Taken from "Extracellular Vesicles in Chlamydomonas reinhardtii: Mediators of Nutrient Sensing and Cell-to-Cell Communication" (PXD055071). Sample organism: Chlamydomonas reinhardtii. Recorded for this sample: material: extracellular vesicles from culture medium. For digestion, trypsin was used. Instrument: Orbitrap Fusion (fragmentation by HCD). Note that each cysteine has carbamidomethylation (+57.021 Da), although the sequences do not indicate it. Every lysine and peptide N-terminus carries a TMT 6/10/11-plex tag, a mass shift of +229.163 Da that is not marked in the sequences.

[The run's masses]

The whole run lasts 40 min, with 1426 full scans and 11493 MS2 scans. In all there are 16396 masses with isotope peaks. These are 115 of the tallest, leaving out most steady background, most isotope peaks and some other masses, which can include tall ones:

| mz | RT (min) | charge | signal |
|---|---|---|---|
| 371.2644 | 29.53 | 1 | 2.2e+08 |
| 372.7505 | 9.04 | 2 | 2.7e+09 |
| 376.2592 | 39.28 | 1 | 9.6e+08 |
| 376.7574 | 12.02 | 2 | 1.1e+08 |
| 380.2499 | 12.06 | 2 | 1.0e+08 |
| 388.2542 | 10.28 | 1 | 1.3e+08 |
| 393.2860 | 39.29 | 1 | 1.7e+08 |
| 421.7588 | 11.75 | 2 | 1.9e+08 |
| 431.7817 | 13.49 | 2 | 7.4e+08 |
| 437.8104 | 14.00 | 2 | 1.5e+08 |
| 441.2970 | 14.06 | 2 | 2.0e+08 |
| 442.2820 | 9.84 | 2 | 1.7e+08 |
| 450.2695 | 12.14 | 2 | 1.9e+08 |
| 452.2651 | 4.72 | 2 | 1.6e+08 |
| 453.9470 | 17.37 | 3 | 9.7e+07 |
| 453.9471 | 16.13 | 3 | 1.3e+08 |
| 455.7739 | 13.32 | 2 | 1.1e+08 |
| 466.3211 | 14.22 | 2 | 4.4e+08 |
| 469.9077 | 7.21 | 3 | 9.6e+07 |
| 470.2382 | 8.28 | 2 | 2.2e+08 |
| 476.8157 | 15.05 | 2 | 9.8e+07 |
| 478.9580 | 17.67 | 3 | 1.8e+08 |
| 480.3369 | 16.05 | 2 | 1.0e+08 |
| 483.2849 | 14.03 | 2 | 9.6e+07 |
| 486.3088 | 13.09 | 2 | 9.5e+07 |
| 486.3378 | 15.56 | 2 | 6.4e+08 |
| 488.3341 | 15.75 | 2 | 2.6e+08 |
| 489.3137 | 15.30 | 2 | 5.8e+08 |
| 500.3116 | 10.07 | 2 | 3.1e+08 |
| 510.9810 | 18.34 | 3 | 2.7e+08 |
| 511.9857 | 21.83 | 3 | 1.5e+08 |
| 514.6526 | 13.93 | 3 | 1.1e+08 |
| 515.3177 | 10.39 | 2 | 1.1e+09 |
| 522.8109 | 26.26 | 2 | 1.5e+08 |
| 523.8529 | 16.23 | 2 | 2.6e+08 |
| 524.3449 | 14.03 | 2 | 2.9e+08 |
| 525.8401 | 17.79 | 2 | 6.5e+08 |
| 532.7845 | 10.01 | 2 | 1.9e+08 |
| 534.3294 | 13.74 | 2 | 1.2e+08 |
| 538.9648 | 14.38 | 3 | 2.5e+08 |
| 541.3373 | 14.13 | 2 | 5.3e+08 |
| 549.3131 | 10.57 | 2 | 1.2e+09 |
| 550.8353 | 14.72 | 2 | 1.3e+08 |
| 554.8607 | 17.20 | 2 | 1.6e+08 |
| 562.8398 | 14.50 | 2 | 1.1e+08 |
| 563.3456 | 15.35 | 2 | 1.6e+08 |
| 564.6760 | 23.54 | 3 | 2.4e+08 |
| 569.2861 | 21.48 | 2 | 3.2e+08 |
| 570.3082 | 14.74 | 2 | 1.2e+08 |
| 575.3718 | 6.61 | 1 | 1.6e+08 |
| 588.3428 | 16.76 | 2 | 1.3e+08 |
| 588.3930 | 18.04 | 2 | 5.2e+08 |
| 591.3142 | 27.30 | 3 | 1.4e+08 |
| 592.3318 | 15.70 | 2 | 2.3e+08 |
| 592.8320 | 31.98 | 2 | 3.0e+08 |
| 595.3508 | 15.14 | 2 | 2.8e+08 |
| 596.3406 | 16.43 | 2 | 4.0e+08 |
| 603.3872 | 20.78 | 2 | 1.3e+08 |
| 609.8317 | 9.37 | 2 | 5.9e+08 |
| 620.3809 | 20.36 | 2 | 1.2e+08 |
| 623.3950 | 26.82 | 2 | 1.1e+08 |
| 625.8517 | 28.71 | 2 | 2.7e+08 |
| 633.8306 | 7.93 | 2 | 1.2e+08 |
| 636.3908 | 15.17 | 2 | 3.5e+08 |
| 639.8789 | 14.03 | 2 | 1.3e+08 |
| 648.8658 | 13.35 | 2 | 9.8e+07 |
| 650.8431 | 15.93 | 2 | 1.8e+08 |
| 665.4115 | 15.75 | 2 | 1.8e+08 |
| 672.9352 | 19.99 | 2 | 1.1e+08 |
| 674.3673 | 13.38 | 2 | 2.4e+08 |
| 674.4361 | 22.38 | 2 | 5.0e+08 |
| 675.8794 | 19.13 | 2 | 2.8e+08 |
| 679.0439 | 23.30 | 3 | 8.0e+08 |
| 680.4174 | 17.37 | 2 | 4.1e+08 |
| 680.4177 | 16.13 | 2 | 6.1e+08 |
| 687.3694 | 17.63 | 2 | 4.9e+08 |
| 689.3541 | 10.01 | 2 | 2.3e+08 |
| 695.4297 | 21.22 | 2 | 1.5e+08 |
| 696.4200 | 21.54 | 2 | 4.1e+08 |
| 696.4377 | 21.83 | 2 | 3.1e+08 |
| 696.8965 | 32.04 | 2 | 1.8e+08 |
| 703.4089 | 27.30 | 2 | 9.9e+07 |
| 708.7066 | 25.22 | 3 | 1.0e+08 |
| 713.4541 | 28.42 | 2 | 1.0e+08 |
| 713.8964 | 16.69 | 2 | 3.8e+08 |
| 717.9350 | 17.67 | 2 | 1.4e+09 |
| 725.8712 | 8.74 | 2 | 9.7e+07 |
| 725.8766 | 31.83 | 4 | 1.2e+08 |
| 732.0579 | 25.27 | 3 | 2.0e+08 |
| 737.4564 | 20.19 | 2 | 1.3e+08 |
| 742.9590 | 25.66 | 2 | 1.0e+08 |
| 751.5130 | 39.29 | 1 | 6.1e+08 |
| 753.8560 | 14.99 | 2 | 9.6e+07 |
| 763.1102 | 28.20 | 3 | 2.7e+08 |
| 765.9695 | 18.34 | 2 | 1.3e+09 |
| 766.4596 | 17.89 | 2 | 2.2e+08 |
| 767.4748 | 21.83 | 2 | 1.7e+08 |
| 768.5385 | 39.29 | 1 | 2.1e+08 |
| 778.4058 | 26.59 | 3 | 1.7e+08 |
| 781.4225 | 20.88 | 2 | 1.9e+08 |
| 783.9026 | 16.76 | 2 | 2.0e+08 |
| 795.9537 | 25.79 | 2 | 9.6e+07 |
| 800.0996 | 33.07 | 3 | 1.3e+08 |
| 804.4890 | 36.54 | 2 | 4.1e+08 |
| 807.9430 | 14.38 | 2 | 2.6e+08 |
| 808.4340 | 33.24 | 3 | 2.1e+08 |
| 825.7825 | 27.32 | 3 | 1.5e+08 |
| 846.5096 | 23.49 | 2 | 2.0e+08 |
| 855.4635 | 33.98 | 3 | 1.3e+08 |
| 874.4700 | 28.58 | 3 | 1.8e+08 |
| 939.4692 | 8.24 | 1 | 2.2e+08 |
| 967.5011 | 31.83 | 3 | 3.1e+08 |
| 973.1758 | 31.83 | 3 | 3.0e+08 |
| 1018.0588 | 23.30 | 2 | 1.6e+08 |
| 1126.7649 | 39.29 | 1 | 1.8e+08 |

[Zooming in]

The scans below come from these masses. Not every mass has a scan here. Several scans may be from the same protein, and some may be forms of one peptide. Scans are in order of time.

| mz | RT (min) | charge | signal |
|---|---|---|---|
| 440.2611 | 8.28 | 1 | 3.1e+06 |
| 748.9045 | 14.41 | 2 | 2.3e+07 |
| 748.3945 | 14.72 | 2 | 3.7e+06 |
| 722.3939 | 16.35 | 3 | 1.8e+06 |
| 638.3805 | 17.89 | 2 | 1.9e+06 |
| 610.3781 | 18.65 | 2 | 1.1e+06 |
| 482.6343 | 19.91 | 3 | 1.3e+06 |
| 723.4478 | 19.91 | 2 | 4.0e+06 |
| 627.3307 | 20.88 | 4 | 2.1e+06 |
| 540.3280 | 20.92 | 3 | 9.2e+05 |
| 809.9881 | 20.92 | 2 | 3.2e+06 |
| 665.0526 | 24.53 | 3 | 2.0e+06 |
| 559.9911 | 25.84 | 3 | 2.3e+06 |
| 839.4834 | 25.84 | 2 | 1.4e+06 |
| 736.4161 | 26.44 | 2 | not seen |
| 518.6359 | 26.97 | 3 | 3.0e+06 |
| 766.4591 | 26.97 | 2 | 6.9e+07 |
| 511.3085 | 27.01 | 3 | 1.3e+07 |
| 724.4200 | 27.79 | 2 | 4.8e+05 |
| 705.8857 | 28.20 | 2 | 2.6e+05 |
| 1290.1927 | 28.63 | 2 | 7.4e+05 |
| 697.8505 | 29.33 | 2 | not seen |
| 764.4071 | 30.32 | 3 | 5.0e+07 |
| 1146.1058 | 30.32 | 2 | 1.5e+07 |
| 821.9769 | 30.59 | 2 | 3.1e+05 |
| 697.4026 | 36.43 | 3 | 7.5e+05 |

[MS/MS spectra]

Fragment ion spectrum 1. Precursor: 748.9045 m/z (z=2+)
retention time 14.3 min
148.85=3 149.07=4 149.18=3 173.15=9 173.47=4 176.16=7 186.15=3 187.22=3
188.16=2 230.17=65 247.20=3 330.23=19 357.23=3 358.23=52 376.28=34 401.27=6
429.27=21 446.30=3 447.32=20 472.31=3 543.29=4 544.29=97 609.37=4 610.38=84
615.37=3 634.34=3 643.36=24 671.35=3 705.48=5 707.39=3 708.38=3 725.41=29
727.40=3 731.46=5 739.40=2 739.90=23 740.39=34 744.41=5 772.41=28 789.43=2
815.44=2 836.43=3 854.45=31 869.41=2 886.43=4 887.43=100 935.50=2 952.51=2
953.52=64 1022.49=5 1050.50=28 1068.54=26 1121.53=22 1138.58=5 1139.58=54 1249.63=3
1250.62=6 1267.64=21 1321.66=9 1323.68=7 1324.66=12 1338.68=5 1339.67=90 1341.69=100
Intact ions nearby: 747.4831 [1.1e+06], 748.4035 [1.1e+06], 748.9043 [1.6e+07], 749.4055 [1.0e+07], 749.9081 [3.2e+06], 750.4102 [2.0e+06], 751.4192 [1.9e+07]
Peptide call: QADVEDYAK
Probability: 99%
Protein: Uncharacterized protein (CHLRE_06g298500v5, A0A2K3DQR9)
Ion assignments:
y1: 376.28
y2: 447.32
y3: 610.38
y4: 725.41
y5: 854.45
y6: 953.52
y7: 1068.54
y8: 1139.58
b1: 358.23
b2: 429.27
b3: 544.29
b4: 643.36
b5: 772.41
b6: 887.43
b7: 1050.50
b8: 1121.53
y4-18: 707.39
y4-17: 708.38
y5-18: 836.43
y6-18: 935.50
a1: 330.23
a2: 401.27
a4: 615.37
a5: 744.41
a7: 1022.49
precursor-18(2+): 739.90
precursor-17(2+): 740.39
intact tag: 230.17

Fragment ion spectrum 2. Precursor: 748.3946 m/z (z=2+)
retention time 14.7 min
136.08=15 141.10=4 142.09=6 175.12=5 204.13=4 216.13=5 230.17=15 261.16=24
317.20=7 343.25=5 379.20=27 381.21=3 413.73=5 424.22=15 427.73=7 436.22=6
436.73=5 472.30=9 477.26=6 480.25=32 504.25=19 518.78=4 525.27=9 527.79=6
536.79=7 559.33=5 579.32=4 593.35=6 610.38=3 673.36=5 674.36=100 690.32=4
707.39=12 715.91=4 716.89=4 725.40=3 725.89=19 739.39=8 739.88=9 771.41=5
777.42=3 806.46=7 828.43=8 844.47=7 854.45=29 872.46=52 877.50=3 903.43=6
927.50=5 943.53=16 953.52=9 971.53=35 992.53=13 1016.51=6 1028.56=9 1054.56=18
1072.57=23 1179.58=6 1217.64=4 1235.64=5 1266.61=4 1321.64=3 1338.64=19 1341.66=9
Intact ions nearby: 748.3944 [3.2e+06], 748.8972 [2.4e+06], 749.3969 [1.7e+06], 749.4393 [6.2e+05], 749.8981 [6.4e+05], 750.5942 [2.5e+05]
Peptide call: SYLNVADNSGAR
Probability: 90%
Protein: Large ribosomal subunit protein uL14c (rpl14, P11094)
Ion assignments:
y1: 175.12
y5: 504.25
y7: 690.32
y9: 903.43
y10: 1016.51
y11: 1179.58
b1: 317.20
b3: 593.35
b4: 707.39
b5: 806.46
b6: 877.50
b7: 992.53
precursor-18(2+): 739.39
precursor-17(2+): 739.88
imm Y: 136.08
intact tag: 230.17

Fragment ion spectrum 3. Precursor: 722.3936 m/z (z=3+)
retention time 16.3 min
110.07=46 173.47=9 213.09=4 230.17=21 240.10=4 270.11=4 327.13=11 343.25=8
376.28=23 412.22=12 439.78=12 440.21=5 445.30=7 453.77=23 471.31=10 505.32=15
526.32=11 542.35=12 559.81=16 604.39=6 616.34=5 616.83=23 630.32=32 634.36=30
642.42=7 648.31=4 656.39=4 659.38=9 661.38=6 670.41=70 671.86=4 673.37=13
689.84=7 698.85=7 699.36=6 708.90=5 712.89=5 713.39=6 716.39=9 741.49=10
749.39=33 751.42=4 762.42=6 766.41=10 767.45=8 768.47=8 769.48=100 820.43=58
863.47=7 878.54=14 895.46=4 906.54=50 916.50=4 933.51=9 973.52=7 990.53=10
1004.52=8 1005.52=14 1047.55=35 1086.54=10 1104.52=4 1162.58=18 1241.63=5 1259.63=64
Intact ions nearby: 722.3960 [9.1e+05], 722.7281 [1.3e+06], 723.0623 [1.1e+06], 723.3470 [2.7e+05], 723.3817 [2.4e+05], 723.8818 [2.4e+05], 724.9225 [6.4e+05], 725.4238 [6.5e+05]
Peptide call: IQAQVHPDGGIADEEK
Probability: 99%
Protein: Uncharacterized protein (CHLRE_06g298500v5, A0A2K3DQR9)
Ion assignments:
y1: 376.28
y2: 505.32
y3: 634.36
y4: 749.39
y5: 820.43
y6: 933.51
y7: 990.53
y8: 1047.55
y9: 1162.58
y10: 1259.63
y10(2+): 630.32
y11(2+): 698.85
b1: 343.25
b2: 471.31
b3: 542.35
b4: 670.41
b5: 769.48
b6: 906.54
b6(2+): 453.77
b8(2+): 559.81
b10(2+): 616.83
b11(2+): 673.37
b12(2+): 708.90
b13(2+): 766.41
y10-18: 1241.63
y11-18(2+): 689.84
a4: 642.42
a5: 741.49
a6: 878.54
precursor-18(3+): 716.39
internal-PD: 213.09
internal-PDG: 270.11
internal-PDGG: 327.13
internal-PDGGI: 440.21
imm H: 110.07
intact tag: 230.17

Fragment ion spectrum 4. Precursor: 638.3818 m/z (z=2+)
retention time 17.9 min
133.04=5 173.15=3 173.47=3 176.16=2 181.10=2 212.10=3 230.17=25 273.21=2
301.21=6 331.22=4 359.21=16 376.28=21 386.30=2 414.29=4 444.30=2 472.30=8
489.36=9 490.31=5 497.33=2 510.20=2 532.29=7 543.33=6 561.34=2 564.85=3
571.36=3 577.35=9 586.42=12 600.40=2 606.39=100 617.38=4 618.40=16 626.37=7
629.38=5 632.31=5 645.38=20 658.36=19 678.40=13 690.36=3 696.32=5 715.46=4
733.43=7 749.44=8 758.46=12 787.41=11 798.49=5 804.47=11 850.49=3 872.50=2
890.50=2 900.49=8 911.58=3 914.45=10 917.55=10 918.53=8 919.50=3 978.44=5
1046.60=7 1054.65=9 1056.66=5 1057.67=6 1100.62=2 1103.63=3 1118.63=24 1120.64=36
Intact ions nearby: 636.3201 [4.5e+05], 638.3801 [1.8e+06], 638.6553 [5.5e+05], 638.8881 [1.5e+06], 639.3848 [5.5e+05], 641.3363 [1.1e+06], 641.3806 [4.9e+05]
Peptide call: EIADEIK
Probability: 99%
Protein: Inner arm dynein light chain (TCTEX2B, Q6IET4)
Ion assignments:
y1: 376.28
y2: 489.36
y3: 618.40
y4: 733.43
y5: 804.47
y6: 917.55
b1: 359.21
b2: 472.30
b3: 543.33
b4: 658.36
b5: 787.41
b6: 900.49
y3-18: 600.40
a1: 331.22
a2: 444.30
a6: 872.50
precursor-18(2+): 629.38
intact tag: 230.17

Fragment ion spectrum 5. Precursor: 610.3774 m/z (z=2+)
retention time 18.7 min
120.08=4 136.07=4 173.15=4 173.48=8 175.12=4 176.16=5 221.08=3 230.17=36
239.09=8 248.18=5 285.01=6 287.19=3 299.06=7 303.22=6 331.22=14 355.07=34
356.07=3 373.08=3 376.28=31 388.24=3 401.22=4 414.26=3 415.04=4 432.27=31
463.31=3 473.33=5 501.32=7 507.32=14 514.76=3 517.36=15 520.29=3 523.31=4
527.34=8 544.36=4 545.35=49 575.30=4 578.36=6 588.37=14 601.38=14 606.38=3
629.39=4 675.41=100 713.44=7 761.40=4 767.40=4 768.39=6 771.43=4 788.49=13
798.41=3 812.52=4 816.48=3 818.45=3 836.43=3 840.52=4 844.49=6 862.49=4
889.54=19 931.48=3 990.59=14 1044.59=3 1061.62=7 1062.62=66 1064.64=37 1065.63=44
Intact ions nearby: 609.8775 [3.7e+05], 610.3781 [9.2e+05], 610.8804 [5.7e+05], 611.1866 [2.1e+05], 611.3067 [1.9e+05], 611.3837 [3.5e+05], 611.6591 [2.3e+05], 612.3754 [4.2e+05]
Peptide call: TTLPAMK
Probability: 99%
Protein: ACT domain-containing protein (CHLRE_18g749447v5, A0A2K3CNJ5)
Ion assignments:
y1: 376.28
y2: 507.32
y3: 578.36
y4: 675.41
y5: 788.49
y6: 889.54
b1: 331.22
b2: 432.27
b3: 545.35
b5: 713.44
b6: 844.49
b2-18: 414.26
b3-18: 527.34
a1: 303.22
a3: 517.36
precursor-18(2+): 601.38
intact tag: 230.17

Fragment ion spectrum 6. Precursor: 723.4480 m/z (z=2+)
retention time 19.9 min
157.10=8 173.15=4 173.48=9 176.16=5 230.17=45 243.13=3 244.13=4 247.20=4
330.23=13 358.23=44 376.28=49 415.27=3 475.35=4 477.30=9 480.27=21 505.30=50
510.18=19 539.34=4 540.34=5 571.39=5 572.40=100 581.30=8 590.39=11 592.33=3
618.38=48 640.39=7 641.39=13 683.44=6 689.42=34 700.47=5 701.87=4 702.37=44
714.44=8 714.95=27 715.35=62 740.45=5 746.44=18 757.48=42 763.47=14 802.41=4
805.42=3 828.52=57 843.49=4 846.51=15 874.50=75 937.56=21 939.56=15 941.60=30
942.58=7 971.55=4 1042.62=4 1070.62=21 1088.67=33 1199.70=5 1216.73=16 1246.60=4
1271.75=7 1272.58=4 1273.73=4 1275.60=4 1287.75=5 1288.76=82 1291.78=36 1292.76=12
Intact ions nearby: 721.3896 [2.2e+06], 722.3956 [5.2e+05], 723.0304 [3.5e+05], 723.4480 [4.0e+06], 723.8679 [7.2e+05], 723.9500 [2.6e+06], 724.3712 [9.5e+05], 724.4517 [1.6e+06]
Peptide call: QFIAGQPVK
Probability: 99%
Protein: Translocon-associated protein subunit alpha (CHLRE_17g741000v5, A8JE83)
Ion assignments:
y1: 376.28
y2: 475.35
y3: 572.40
y5: 757.48
y6: 828.52
y7: 941.60
y8: 1088.67
b1: 358.23
b2: 505.30
b3: 618.38
b4: 689.42
b5: 746.44
b6: 874.50
b7: 971.55
b8: 1070.62
y5-17: 740.45
a1: 330.23
a2: 477.30
a3: 590.39
a6: 846.51
a8: 1042.62
precursor-18(2+): 714.44
intact tag: 230.17

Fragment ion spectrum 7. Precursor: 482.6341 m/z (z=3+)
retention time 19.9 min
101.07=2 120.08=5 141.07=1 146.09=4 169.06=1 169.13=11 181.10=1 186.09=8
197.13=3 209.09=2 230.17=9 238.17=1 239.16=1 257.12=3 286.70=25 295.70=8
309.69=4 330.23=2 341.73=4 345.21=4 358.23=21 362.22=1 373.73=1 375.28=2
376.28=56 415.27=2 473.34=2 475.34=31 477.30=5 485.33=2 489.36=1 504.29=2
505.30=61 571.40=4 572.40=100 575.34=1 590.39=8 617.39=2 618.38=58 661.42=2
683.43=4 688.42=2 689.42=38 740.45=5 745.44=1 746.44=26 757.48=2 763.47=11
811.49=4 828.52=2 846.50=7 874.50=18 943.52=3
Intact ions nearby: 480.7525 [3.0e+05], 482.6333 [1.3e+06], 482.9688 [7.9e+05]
Same neutral mass as scan 6, at another charge and at about the same time. The peaks in common include scan 6's b4, b5, b6, y1, y2, y3, y5 and y6.
Peptide call: QFIAGQPVK
Probability: 99%
Protein: Translocon-associated protein subunit alpha (CHLRE_17g741000v5, A8JE83)
Ion assignments:
y1: 376.28
y2: 475.34
y2(2+): 238.17
y3: 572.40
y3(2+): 286.70
y5: 757.48
y6: 828.52
b1: 358.23
b2: 505.30
b3: 618.38
b4: 689.42
b5: 746.44
b6: 874.50
y4-17: 683.43
y5-17: 740.45
y6-17: 811.49
a1: 330.23
a2: 477.30
a3: 590.39
a4: 661.42
a6: 846.50
internal-PV-28: 169.13
internal-GQ: 186.09
internal-PV: 197.13
internal-AGQ: 257.12
imm Q: 101.07
imm F: 120.08
intact tag: 230.17

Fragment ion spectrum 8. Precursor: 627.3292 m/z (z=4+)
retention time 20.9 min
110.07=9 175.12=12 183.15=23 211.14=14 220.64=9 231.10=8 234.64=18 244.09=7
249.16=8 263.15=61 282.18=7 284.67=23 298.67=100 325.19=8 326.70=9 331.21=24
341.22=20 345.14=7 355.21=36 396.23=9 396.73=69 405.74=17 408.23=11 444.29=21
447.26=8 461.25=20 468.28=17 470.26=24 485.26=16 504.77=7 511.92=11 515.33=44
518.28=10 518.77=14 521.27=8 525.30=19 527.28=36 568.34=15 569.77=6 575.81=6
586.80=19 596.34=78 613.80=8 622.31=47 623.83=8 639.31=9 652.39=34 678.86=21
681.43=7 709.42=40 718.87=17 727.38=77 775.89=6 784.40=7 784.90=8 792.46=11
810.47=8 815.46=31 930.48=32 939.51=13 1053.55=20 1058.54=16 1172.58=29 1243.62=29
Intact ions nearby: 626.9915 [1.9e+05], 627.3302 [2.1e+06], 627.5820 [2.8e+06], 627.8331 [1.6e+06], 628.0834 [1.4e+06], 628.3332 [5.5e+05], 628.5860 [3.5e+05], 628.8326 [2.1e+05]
Peptide call: THGALTENPLANQDYHALGVR
Probability: 99%
Protein: Uncharacterized protein (CHLRE_01g024150v5, A8HQ14)
Ion assignments:
y1: 175.12
y3: 331.21
y4: 444.29
y5: 515.33
y6: 652.39
y6(2+): 326.70
y7: 815.46
y7(2+): 408.23
y8: 930.48
y9: 1058.54
y10: 1172.58
y10(2+): 586.80
y11: 1243.62
y11(2+): 622.31
y12(2+): 678.86
y13(2+): 727.38
y13(3+): 485.26
y14(2+): 784.40
b2: 468.28
b2(2+): 234.64
b3: 525.30
b3(2+): 263.15
b4: 596.34
b4(2+): 298.67
b5: 709.42
b5(2+): 355.21
b6: 810.47
b6(2+): 405.74
b7: 939.51
b7(2+): 470.26
b8: 1053.55
b8(2+): 527.28
b9(2+): 575.81
y9-17(2+): 521.27
y11-17(2+): 613.80
y13-17(2+): 718.87
y14-17(2+): 775.89
b6-18: 792.46
b6-18(2+): 396.73
b7-18(2+): 461.25
b8-18(2+): 518.28
b8-17(2+): 518.77
b10-17(2+): 623.83
a4: 568.34
a5: 681.43
internal-PL-28: 183.15
internal-PL: 211.14
internal-TE: 231.10
internal-EN: 244.09
internal-PLA: 282.18
internal-NPL: 325.19
internal-ALGV: 341.22
internal-TEN: 345.14
internal-NPLA: 396.23
internal-PLANQD: 639.31
imm H: 110.07
y14(2+) M+1: 784.90

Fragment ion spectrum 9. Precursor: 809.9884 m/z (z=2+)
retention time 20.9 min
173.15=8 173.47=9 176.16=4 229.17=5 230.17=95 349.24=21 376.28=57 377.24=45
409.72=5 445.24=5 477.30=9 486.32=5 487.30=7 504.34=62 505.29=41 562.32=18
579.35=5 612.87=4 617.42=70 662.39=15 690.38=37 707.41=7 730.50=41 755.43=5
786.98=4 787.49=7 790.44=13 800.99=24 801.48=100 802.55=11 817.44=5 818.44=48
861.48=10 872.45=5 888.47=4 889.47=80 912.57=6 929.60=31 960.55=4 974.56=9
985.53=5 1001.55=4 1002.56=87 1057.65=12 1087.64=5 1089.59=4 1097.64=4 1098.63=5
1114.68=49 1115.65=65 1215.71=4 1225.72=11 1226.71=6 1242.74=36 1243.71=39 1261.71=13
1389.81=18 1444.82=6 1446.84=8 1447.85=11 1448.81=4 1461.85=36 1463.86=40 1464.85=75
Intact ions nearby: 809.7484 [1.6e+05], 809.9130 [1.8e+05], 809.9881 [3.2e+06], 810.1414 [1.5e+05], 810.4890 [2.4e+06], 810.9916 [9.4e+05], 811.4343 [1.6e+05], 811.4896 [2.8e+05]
Peptide call: FQGQQAIIQK
Probability: 99%
Protein: Uncharacterized protein (CHLRE_07g316000v5, A8I6D1)
Ion assignments:
y1: 376.28
y2: 504.34
y3: 617.42
y4: 730.50
y6: 929.60
y7: 1057.65
y8: 1114.68
y9: 1242.74
b1: 377.24
b2: 505.29
b3: 562.32
b4: 690.38
b5: 818.44
b6: 889.47
b7: 1002.56
b8: 1115.65
y2-18: 486.32
y2-17: 487.30
y6-17: 912.57
y9-17: 1225.72
b6-17: 872.45
b7-17: 985.53
b8-18: 1097.64
a1: 349.24
a2: 477.30
a4: 662.39
a5: 790.44
a6: 861.48
a7: 974.56
precursor-18(2+): 800.99
precursor-17(2+): 801.48
intact tag: 230.17
b8-18 M+1: 1098.63

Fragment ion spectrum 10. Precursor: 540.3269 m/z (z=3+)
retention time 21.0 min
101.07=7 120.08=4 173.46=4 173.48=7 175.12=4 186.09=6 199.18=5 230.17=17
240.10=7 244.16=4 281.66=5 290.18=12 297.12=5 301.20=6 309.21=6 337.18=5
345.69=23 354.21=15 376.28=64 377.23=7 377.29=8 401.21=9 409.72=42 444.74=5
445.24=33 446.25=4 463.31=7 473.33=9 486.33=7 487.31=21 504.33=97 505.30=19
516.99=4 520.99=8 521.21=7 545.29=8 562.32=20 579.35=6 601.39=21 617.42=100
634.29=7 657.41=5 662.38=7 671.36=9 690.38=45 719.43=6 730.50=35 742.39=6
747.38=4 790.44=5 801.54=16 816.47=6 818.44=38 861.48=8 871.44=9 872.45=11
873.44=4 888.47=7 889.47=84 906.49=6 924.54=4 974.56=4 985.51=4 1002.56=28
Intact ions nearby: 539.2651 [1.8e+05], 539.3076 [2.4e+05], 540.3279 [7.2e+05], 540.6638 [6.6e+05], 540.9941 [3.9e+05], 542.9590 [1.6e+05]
The same neutral mass as scan 9, at another charge and at about the same time. The peaks in common include scan 9's b4, b5, b6, b7, y1, y2, y3 and y4.
Peptide call: FQGQQAIIQK
Probability: 99%
Protein: Uncharacterized protein (CHLRE_07g316000v5, A8I6D1)
Ion assignments:
y1: 376.28
y2: 504.33
y3: 617.42
y3(2+): 309.21
y4: 730.50
y5: 801.54
b2: 505.30
b3: 562.32
b4: 690.38
b5: 818.44
b6: 889.47
b7: 1002.56
y2-17: 487.31
y2-17(2+): 244.16
b3-17: 545.29
b6-17: 872.45
a4: 662.38
a5: 790.44
a6: 861.48
a7: 974.56
internal-QG: 186.09
imm Q: 101.07
imm F: 120.08
intact tag: 230.17

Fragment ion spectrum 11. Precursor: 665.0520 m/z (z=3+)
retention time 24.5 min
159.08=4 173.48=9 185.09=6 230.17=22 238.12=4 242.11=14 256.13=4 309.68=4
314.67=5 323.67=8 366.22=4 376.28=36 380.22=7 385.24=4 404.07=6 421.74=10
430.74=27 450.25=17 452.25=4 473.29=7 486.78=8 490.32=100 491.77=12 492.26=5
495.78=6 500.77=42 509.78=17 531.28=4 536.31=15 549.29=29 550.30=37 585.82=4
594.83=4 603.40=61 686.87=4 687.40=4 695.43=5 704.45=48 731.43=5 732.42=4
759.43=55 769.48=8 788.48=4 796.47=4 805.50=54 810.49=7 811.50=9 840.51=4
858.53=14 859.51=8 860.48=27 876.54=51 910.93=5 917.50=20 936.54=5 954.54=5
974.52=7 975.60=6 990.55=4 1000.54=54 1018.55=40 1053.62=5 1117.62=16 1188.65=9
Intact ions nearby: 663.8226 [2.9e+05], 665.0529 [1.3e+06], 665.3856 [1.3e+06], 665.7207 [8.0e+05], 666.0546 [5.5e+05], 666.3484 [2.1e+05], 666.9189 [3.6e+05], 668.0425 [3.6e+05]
Peptide call: AM(+15.99)TPLTGTVATTLNK
Probability: 99%
Protein: Reticulon-like protein (CHLRE_16g689087v5, A8JAH1)
Ion assignments:
y1: 376.28
y2: 490.32
y3: 603.40
y4: 704.45
y5: 805.50
y6: 876.54
y7: 975.60
b3: 549.29
b5: 759.43
b6: 860.48
b7: 917.50
b8: 1018.55
b9: 1117.62
b10: 1188.65
y2-17: 473.29
y5-17: 788.48
y6-18: 858.53
y6-17: 859.51
b3-18: 531.28
b5-64: 695.43
b8-64: 954.54
b8-18: 1000.54
b9-64: 1053.62
a5: 731.43
a8: 990.55
internal-TG: 159.08
intact tag: 230.17

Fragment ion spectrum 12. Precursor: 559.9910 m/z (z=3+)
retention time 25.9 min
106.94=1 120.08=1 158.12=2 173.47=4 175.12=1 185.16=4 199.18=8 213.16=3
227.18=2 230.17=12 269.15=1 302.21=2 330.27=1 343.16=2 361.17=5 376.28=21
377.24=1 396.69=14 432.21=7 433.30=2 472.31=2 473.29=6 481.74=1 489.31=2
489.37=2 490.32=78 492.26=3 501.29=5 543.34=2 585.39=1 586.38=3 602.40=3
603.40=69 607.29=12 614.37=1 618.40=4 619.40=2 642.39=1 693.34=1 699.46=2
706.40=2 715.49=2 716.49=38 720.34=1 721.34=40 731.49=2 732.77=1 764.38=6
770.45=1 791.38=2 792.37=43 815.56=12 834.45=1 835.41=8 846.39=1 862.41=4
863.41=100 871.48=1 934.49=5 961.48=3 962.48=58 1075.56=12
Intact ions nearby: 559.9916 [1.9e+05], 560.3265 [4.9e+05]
Peptide call: FDDNAAVIINK
Probability: 99%
Protein: Large ribosomal subunit protein uL14c (rpl14, P11094)
Ion assignments:
y1: 376.28
y2: 490.32
y3: 603.40
y3(2+): 302.21
y4: 716.49
y5: 815.56
b1: 377.24
b3: 607.29
b4: 721.34
b5: 792.37
b6: 863.41
b7: 962.48
b8: 1075.56
y2-18: 472.31
y2-17: 473.29
y3-18: 585.39
y3-17: 586.38
y4-17: 699.46
b6-17: 846.39
a4: 693.34
a5: 764.38
a6: 835.41
a7: 934.49
internal-VI-28: 185.16
internal-II-28: 199.18
internal-VI: 213.16
internal-II: 227.18
imm F: 120.08
intact tag: 230.17

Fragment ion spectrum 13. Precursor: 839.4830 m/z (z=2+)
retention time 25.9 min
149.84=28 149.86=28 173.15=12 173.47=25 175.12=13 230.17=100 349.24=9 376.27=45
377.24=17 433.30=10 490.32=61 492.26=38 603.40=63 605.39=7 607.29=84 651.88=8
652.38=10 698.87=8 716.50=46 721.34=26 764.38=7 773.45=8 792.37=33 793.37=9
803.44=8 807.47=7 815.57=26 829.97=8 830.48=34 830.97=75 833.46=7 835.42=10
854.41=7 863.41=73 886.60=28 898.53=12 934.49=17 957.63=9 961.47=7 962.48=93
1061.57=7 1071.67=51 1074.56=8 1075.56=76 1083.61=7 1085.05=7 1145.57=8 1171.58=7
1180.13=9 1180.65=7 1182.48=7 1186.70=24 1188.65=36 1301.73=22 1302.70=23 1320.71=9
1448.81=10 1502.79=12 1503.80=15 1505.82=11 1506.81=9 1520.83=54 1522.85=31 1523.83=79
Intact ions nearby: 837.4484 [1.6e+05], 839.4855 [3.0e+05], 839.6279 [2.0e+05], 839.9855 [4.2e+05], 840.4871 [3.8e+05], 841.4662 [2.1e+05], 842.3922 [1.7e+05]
Same neutral mass as scan 12, at another charge and at about the same time. The peaks in common include scan 12's b5, b6, b7, b8, y1, y2, y3 and y4.
Peptide call: FDDNAAVIINK
Probability: 99%
Protein: Large ribosomal subunit protein uL14c (rpl14, P11094)
Ion assignments:
y1: 376.27
y2: 490.32
y3: 603.40
y4: 716.50
y6: 886.60
y7: 957.63
y8: 1071.67
y9: 1186.70
y10: 1301.73
b1: 377.24
b2: 492.26
b3: 607.29
b4: 721.34
b5: 792.37
b6: 863.41
b7: 962.48
b8: 1075.56
b9: 1188.65
b10: 1302.70
a1: 349.24
a5: 764.38
a6: 835.42
precursor-18(2+): 830.48
precursor-17(2+): 830.97
intact tag: 230.17

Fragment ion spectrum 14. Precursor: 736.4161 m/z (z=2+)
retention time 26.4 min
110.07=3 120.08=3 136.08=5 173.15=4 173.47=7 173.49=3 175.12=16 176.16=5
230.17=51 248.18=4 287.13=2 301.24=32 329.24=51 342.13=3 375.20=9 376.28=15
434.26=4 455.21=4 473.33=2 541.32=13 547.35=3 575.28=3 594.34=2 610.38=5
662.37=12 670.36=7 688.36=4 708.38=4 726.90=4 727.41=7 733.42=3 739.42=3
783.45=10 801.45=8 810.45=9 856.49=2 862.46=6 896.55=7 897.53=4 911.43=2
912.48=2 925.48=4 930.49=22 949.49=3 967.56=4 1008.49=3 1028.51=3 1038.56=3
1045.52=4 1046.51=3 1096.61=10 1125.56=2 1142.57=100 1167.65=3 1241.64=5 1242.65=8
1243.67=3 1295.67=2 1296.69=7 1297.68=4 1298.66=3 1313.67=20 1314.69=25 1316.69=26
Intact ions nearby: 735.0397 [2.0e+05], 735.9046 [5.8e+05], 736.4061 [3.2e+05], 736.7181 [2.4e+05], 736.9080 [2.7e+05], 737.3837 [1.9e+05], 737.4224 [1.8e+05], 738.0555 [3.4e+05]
Peptide call: GFIDAESFK
Probability: 90%
Protein: Dynein regulatory complex protein 8 (DRC8, A8J3A0)
Ion assignments:
y1: 376.28
y3: 610.38
y4: 739.42
y5: 810.45
y6: 925.48
y7: 1038.56
b2: 434.26
b3: 547.35
b4: 662.37
b5: 733.42
b6: 862.46
b7: 949.49
y8-18: 1167.65
precursor-18(2+): 727.41
imm F: 120.08
intact tag: 230.17
Probable second peptide in the scan: VPDELLAEAER (2+, m/z 735.90): y1 175.12, y3 375.20, b3 541.32, y5 575.28, b4 670.36, y6 688.36, b5 783.45, y7 801.45, y8 930.49, y9 1045.52, b8 1096.61, y10 1142.57, b10 1296.69

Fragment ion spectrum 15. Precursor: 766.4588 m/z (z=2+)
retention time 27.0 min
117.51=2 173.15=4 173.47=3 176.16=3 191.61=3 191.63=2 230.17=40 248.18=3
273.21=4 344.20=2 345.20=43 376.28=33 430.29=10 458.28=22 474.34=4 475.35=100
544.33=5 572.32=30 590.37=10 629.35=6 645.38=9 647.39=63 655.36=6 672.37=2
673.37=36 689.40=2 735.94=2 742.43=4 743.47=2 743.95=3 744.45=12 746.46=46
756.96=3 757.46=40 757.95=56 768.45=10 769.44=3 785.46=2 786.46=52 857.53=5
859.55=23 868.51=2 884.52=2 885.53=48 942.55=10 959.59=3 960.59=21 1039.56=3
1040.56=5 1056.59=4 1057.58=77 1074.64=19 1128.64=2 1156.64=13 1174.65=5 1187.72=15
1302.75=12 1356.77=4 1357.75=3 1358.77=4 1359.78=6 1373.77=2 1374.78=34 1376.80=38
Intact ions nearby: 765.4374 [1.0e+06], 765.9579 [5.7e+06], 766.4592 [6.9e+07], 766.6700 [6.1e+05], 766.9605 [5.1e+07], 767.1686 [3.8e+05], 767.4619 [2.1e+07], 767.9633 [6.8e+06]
Peptide call: DLNTLVGDVK
Probability: 99%
Protein: Uncharacterized protein (CHLRE_06g298500v5, A0A2K3DQR9)
Ion assignments:
y1: 376.28
y2: 475.35
y3: 590.37
y4: 647.39
y5: 746.46
y6: 859.55
y7: 960.59
y8: 1074.64
y9: 1187.72
b1: 345.20
b2: 458.28
b3: 572.32
b4: 673.37
b5: 786.46
b6: 885.53
b7: 942.55
b8: 1057.58
b9: 1156.64
b4-18: 655.36
b5-18: 768.45
b8-18: 1039.56
a2: 430.29
a3: 544.33
a4: 645.38
a6: 857.53
a9: 1128.64
precursor-18(2+): 757.46
precursor-17(2+): 757.95
intact tag: 230.17

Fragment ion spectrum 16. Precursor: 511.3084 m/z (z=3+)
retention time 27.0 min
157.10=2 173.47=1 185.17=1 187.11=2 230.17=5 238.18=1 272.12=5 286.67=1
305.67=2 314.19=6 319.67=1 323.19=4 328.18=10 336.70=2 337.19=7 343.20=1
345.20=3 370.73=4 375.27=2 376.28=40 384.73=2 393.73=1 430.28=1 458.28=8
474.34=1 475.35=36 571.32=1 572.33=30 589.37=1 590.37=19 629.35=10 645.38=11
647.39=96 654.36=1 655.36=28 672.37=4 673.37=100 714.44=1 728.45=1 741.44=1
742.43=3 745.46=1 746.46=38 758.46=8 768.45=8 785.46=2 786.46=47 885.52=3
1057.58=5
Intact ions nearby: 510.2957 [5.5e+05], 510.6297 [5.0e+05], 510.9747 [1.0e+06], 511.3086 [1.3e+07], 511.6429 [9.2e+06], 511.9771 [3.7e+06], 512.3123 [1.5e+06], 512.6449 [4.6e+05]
The same neutral mass as scan 15, at another charge and at about the same time. Recurring here: that scan's b5, b6, b8, y1, y2, y3, y4 and y5.
Peptide call: DLNTLVGDVK
Probability: 99%
Protein: Uncharacterized protein (CHLRE_06g298500v5, A0A2K3DQR9)
Ion assignments:
y1: 376.28
y2: 475.35
y2(2+): 238.18
y3: 590.37
y4: 647.39
y5: 746.46
b1: 345.20
b2: 458.28
b3: 572.33
b4: 673.37
b5: 786.46
b6: 885.52
b8: 1057.58
y5-18: 728.45
b4-18: 655.36
b5-18: 768.45
a4: 645.38
a5: 758.46
internal-VG: 157.10
internal-VGD: 272.12
intact tag: 230.17

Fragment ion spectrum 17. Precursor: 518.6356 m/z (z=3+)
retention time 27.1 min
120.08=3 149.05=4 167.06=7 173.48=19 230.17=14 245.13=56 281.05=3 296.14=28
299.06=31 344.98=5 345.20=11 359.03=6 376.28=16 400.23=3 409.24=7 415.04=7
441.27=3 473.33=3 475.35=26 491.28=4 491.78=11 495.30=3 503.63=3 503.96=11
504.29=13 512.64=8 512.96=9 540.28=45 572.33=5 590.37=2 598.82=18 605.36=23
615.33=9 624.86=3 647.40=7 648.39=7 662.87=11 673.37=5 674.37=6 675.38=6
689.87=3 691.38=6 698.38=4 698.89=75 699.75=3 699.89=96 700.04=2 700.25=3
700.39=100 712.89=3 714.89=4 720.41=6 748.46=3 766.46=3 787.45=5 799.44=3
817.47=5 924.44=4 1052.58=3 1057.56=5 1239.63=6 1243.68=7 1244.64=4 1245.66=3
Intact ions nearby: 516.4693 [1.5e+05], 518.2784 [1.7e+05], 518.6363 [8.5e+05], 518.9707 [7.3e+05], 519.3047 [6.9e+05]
Peptide call: no confident match

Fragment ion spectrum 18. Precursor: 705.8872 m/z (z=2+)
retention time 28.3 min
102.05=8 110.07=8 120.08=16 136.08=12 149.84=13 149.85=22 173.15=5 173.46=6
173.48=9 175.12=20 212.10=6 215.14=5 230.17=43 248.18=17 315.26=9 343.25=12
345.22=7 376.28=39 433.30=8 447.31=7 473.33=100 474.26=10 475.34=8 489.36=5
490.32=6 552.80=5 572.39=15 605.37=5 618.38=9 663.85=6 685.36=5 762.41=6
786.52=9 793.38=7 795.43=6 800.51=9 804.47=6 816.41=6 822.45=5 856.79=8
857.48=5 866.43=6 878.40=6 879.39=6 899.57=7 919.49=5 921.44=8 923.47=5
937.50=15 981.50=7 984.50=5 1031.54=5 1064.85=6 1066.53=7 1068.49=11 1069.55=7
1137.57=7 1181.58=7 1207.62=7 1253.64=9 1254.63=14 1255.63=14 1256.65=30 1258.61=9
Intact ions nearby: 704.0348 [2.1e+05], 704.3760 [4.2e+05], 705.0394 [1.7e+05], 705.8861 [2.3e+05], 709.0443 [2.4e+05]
Peptide call: LFQGFDEAVR
Probability: 90%
Protein: peptidylprolyl isomerase (CHLRE_16g673953v5, A0A2K3CVS8)
Ion assignments:
y1: 175.12
y3: 345.22
y4: 474.26
y7: 793.38
y8: 921.44
y9: 1068.49
b1: 343.25
b2: 490.32
b3: 618.38
b6: 937.50
b7: 1066.53
b8: 1137.57
b5-18: 804.47
b6-18: 919.49
a1: 315.26
imm E: 102.05
imm F: 120.08
intact tag: 230.17

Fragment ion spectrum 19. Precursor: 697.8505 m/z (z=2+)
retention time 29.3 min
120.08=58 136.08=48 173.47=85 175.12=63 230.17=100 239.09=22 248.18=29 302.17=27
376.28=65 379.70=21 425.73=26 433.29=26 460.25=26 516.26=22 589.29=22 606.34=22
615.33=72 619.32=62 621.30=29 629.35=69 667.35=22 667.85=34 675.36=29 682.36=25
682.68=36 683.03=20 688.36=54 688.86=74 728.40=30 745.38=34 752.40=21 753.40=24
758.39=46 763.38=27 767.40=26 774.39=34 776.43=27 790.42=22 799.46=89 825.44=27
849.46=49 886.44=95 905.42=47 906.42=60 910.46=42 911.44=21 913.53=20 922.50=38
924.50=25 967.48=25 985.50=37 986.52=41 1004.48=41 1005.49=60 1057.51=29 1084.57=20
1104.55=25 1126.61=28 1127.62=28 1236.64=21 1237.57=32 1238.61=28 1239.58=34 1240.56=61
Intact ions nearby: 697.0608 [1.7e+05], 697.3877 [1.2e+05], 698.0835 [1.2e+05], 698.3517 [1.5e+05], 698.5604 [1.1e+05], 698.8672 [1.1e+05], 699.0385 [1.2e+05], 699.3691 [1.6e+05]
Peptide call: FEDAAFFYR
Probability: 90%
Protein: glycine--tRNA ligase (CHLRE_10g433000v5, A0A2K3D9Z9)
Ion assignments:
y1: 175.12
y6: 774.39
b3: 621.30
b5: 763.38
b6: 910.46
b7: 1057.51
b5-18: 745.38
imm F: 120.08
imm Y: 136.08
intact tag: 230.17

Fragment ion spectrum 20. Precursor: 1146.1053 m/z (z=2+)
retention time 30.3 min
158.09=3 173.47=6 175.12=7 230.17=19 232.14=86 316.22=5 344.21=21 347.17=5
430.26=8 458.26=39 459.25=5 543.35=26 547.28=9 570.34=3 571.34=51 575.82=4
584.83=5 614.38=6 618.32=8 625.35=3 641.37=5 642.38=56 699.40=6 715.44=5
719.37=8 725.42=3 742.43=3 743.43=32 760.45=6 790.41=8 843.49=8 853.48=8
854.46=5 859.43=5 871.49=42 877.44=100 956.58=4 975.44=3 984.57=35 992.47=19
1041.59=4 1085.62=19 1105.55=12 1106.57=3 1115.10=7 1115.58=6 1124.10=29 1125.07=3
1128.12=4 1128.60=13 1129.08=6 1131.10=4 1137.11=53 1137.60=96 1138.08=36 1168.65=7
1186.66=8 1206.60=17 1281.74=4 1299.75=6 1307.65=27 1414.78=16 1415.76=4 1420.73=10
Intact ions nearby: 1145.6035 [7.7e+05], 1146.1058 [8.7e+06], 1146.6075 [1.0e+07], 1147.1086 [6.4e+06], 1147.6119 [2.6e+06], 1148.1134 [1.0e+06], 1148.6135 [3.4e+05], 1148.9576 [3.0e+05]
Peptide call: NNLATQLTTLDSATASLDGR
Probability: 99%
Protein: Uncharacterized protein (CHLRE_06g298500v5, A0A2K3DQR9)
Ion assignments:
y1: 175.12
y2: 232.14
y3: 347.17
y5: 547.28
y6: 618.32
y7: 719.37
y8: 790.41
y9: 877.44
y10: 992.47
y11: 1105.55
y12: 1206.60
y13: 1307.65
y14: 1420.73
b1: 344.21
b2: 458.26
b3: 571.34
b4: 642.38
b5: 743.43
b6: 871.49
b7: 984.57
b8: 1085.62
b9: 1186.66
b10: 1299.75
b11: 1414.78
y1-17: 158.09
y9-18: 859.43
y10-17: 975.44
b4-17: 625.35
b5-18: 725.42
b6-18: 853.48
b6-17: 854.46
b9-18: 1168.65
b10-18: 1281.74
a1: 316.22
a2: 430.26
a3: 543.35
a4: 614.38
a5: 715.44
a6: 843.49
a7: 956.58
precursor-17(2+): 1137.60
intact tag: 230.17

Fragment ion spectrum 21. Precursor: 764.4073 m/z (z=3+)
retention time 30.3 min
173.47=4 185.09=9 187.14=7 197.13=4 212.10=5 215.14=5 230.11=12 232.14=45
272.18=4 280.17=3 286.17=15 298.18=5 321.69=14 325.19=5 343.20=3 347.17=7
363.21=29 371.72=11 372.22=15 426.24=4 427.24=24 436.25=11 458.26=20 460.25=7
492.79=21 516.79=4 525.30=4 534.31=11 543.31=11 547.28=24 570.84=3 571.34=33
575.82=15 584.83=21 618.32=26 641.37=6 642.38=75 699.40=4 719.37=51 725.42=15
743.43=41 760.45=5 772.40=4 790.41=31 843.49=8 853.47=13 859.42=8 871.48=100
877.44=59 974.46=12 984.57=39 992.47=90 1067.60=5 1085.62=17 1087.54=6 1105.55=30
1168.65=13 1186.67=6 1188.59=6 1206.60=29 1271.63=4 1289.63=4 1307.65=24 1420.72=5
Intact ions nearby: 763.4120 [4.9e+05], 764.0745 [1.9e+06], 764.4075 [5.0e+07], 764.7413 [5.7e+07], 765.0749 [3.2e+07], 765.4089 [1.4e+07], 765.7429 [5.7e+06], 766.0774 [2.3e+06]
Same neutral mass as scan 20, at another charge and at about the same time. Shared peaks include scan 20's y7, y8, y9, y10, y11, y12, y13 and y14.
Peptide call: NNLATQLTTLDSATASLDGR
Probability: 99%
Protein: Uncharacterized protein (CHLRE_06g298500v5, A0A2K3DQR9)
Ion assignments:
y2: 232.14
y3: 347.17
y4: 460.25
y5: 547.28
y6: 618.32
y7: 719.37
y8: 790.41
y9: 877.44
y10: 992.47
y11: 1105.55
y12: 1206.60
y13: 1307.65
y14: 1420.72
b2: 458.26
b3: 571.34
b4: 642.38
b5: 743.43
b6: 871.48
b7: 984.57
b8: 1085.62
b9: 1186.67
y8-18: 772.40
y9-18: 859.42
y10-18: 974.46
y11-18: 1087.54
y12-18: 1188.59
y13-18: 1289.63
b5-18: 725.42
b6-18: 853.47
b8-18: 1067.60
b9-18: 1168.65
a6: 843.49
internal-LT-28: 187.14
internal-LT-18: 197.13
internal-TQ-18: 212.10
internal-LT: 215.14
internal-TQ: 230.11
internal-TQL-18: 325.19
internal-TQL: 343.20

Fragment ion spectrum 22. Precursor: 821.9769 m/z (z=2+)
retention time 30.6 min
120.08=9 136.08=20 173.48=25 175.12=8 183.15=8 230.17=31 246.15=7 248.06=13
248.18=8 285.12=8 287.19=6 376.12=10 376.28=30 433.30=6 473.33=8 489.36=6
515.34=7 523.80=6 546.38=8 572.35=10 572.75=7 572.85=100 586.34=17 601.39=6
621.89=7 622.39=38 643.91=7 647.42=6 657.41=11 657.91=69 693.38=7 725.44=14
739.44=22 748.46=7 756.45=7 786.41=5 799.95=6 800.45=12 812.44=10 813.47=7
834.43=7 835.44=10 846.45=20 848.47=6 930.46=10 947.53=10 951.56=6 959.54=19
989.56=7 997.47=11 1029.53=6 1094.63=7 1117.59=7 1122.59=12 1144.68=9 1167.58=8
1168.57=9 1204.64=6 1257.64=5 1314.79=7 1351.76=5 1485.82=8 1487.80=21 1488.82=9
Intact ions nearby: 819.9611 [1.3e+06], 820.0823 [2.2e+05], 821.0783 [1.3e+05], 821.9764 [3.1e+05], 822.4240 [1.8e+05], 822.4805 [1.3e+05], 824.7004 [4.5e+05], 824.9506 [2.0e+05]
Peptide call: not identified

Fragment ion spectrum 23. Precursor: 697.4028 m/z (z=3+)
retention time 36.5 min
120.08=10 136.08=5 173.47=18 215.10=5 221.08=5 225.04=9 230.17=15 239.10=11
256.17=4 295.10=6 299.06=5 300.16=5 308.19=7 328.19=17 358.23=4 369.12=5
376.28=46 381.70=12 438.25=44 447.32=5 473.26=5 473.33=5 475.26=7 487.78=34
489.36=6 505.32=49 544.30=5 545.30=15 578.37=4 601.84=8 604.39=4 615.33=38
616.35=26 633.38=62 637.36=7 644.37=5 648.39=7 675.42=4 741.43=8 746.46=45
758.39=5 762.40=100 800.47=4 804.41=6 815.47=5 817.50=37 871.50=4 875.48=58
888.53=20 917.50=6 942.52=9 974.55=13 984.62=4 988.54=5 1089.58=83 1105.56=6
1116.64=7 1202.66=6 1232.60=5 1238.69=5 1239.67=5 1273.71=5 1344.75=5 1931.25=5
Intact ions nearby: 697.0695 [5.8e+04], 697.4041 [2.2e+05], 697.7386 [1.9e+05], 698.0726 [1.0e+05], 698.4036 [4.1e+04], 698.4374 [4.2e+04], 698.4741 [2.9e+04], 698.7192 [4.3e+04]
Peptide call: QDAAFLVDLAALQEK
Probability: 99%
Protein: ACT domain-containing protein (CHLRE_18g749447v5, A0A2K3CNJ5)
Ion assignments:
y1: 376.28
y2: 505.32
y3: 633.38
y4: 746.46
y5: 817.50
y6: 888.53
y8: 1116.64
b1: 358.23
b2: 473.26
b4: 615.33
b5: 762.40
b6: 875.48
b7: 974.55
b8: 1089.58
b9: 1202.66
b10: 1273.71
b11: 1344.75
y3-17: 616.35
y3-18(2+): 308.19
y5-17: 800.47
y6-17: 871.50
internal-VD: 215.10
internal-LAA: 256.17
internal-DLA: 300.16
internal-LVD: 328.19
internal-FLVD: 475.26
imm F: 120.08
intact tag: 230.17
Probable second peptide in the scan: EGGLGDLAYPLVADLK (3+, m/z 697.07): y2 489.36, y3 604.39, y4 675.42, b6 758.39, b8 942.52

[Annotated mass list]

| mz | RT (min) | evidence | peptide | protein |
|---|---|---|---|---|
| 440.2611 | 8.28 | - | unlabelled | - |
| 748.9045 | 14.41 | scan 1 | QADVEDYAK | Uncharacterized protein (A0A2K3DQR9) |
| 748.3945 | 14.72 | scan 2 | SYLNVADNSGAR | rpl14 |
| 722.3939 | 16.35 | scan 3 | IQAQVHPDGGIADEEK | Uncharacterized protein (A0A2K3DQR9) |
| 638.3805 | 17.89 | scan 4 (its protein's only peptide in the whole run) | EIADEIK | TCTEX2B (rests on one peptide) |
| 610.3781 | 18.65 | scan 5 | TTLPAMK | ACT domain-containing protein (A0A2K3CNJ5) |
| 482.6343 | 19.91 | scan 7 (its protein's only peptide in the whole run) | QFIAGQPVK | Translocon-associated protein subunit alpha (A8JE83) (rests on one peptide) |
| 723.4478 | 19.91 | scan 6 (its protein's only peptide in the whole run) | QFIAGQPVK | Translocon-associated protein subunit alpha (A8JE83) (rests on one peptide) |
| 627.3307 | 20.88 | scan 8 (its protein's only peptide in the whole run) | THGALTENPLANQDYHALGVR | Uncharacterized protein (A8HQ14) (rests on one peptide) |
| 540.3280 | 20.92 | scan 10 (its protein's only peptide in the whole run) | FQGQQAIIQK | Uncharacterized protein (A8I6D1) (rests on one peptide) |
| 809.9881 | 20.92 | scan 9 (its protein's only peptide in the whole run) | FQGQQAIIQK | Uncharacterized protein (A8I6D1) (rests on one peptide) |
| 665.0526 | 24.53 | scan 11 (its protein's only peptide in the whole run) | AM(+15.99)TPLTGTVATTLNK | Reticulon-like protein (A8JAH1) (rests on one peptide) |
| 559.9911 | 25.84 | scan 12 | FDDNAAVIINK | rpl14 |
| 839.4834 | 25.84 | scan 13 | FDDNAAVIINK | rpl14 |
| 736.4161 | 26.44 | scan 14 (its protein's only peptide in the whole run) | GFIDAESFK | DRC8 (rests on one peptide) |
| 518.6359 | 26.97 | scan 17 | unlabelled | - |
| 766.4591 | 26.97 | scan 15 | DLNTLVGDVK | Uncharacterized protein (A0A2K3DQR9) |
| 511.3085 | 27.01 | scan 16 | DLNTLVGDVK | Uncharacterized protein (A0A2K3DQR9) |
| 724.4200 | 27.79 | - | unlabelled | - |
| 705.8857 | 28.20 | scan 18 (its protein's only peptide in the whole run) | LFQGFDEAVR | peptidylprolyl isomerase (A0A2K3CVS8) (rests on one peptide) |
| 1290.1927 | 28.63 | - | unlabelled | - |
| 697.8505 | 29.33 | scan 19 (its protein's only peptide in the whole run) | FEDAAFFYR | glycine--tRNA ligase (A0A2K3D9Z9) (rests on one peptide) |
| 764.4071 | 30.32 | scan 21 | NNLATQLTTLDSATASLDGR | Uncharacterized protein (A0A2K3DQR9) |
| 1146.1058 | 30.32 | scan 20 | NNLATQLTTLDSATASLDGR | Uncharacterized protein (A0A2K3DQR9) |
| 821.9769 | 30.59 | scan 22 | unlabelled | - |
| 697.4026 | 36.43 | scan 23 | QDAAFLVDLAALQEK | ACT domain-containing protein (A0A2K3CNJ5) |

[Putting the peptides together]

- Scans 1, 3, 15, 16, 20 and 21: 4 peptides of Uncharacterized protein (CHLRE_06g298500v5, A0A2K3DQR9). These scans cover residues 46-54, 340-349, 554-573 and 900-915 of its 1019 residues.
- Scans 2, 12 and 13: 2 peptides of Large ribosomal subunit protein uL14c (rpl14, P11094). These scans cover residues 6-17 and 79-89 of its 122 residues.
- Scans 5 and 23: 2 peptides of ACT domain-containing protein (CHLRE_18g749447v5, A0A2K3CNJ5). These scans cover residues 149-163 and 364-370 of its 923 residues.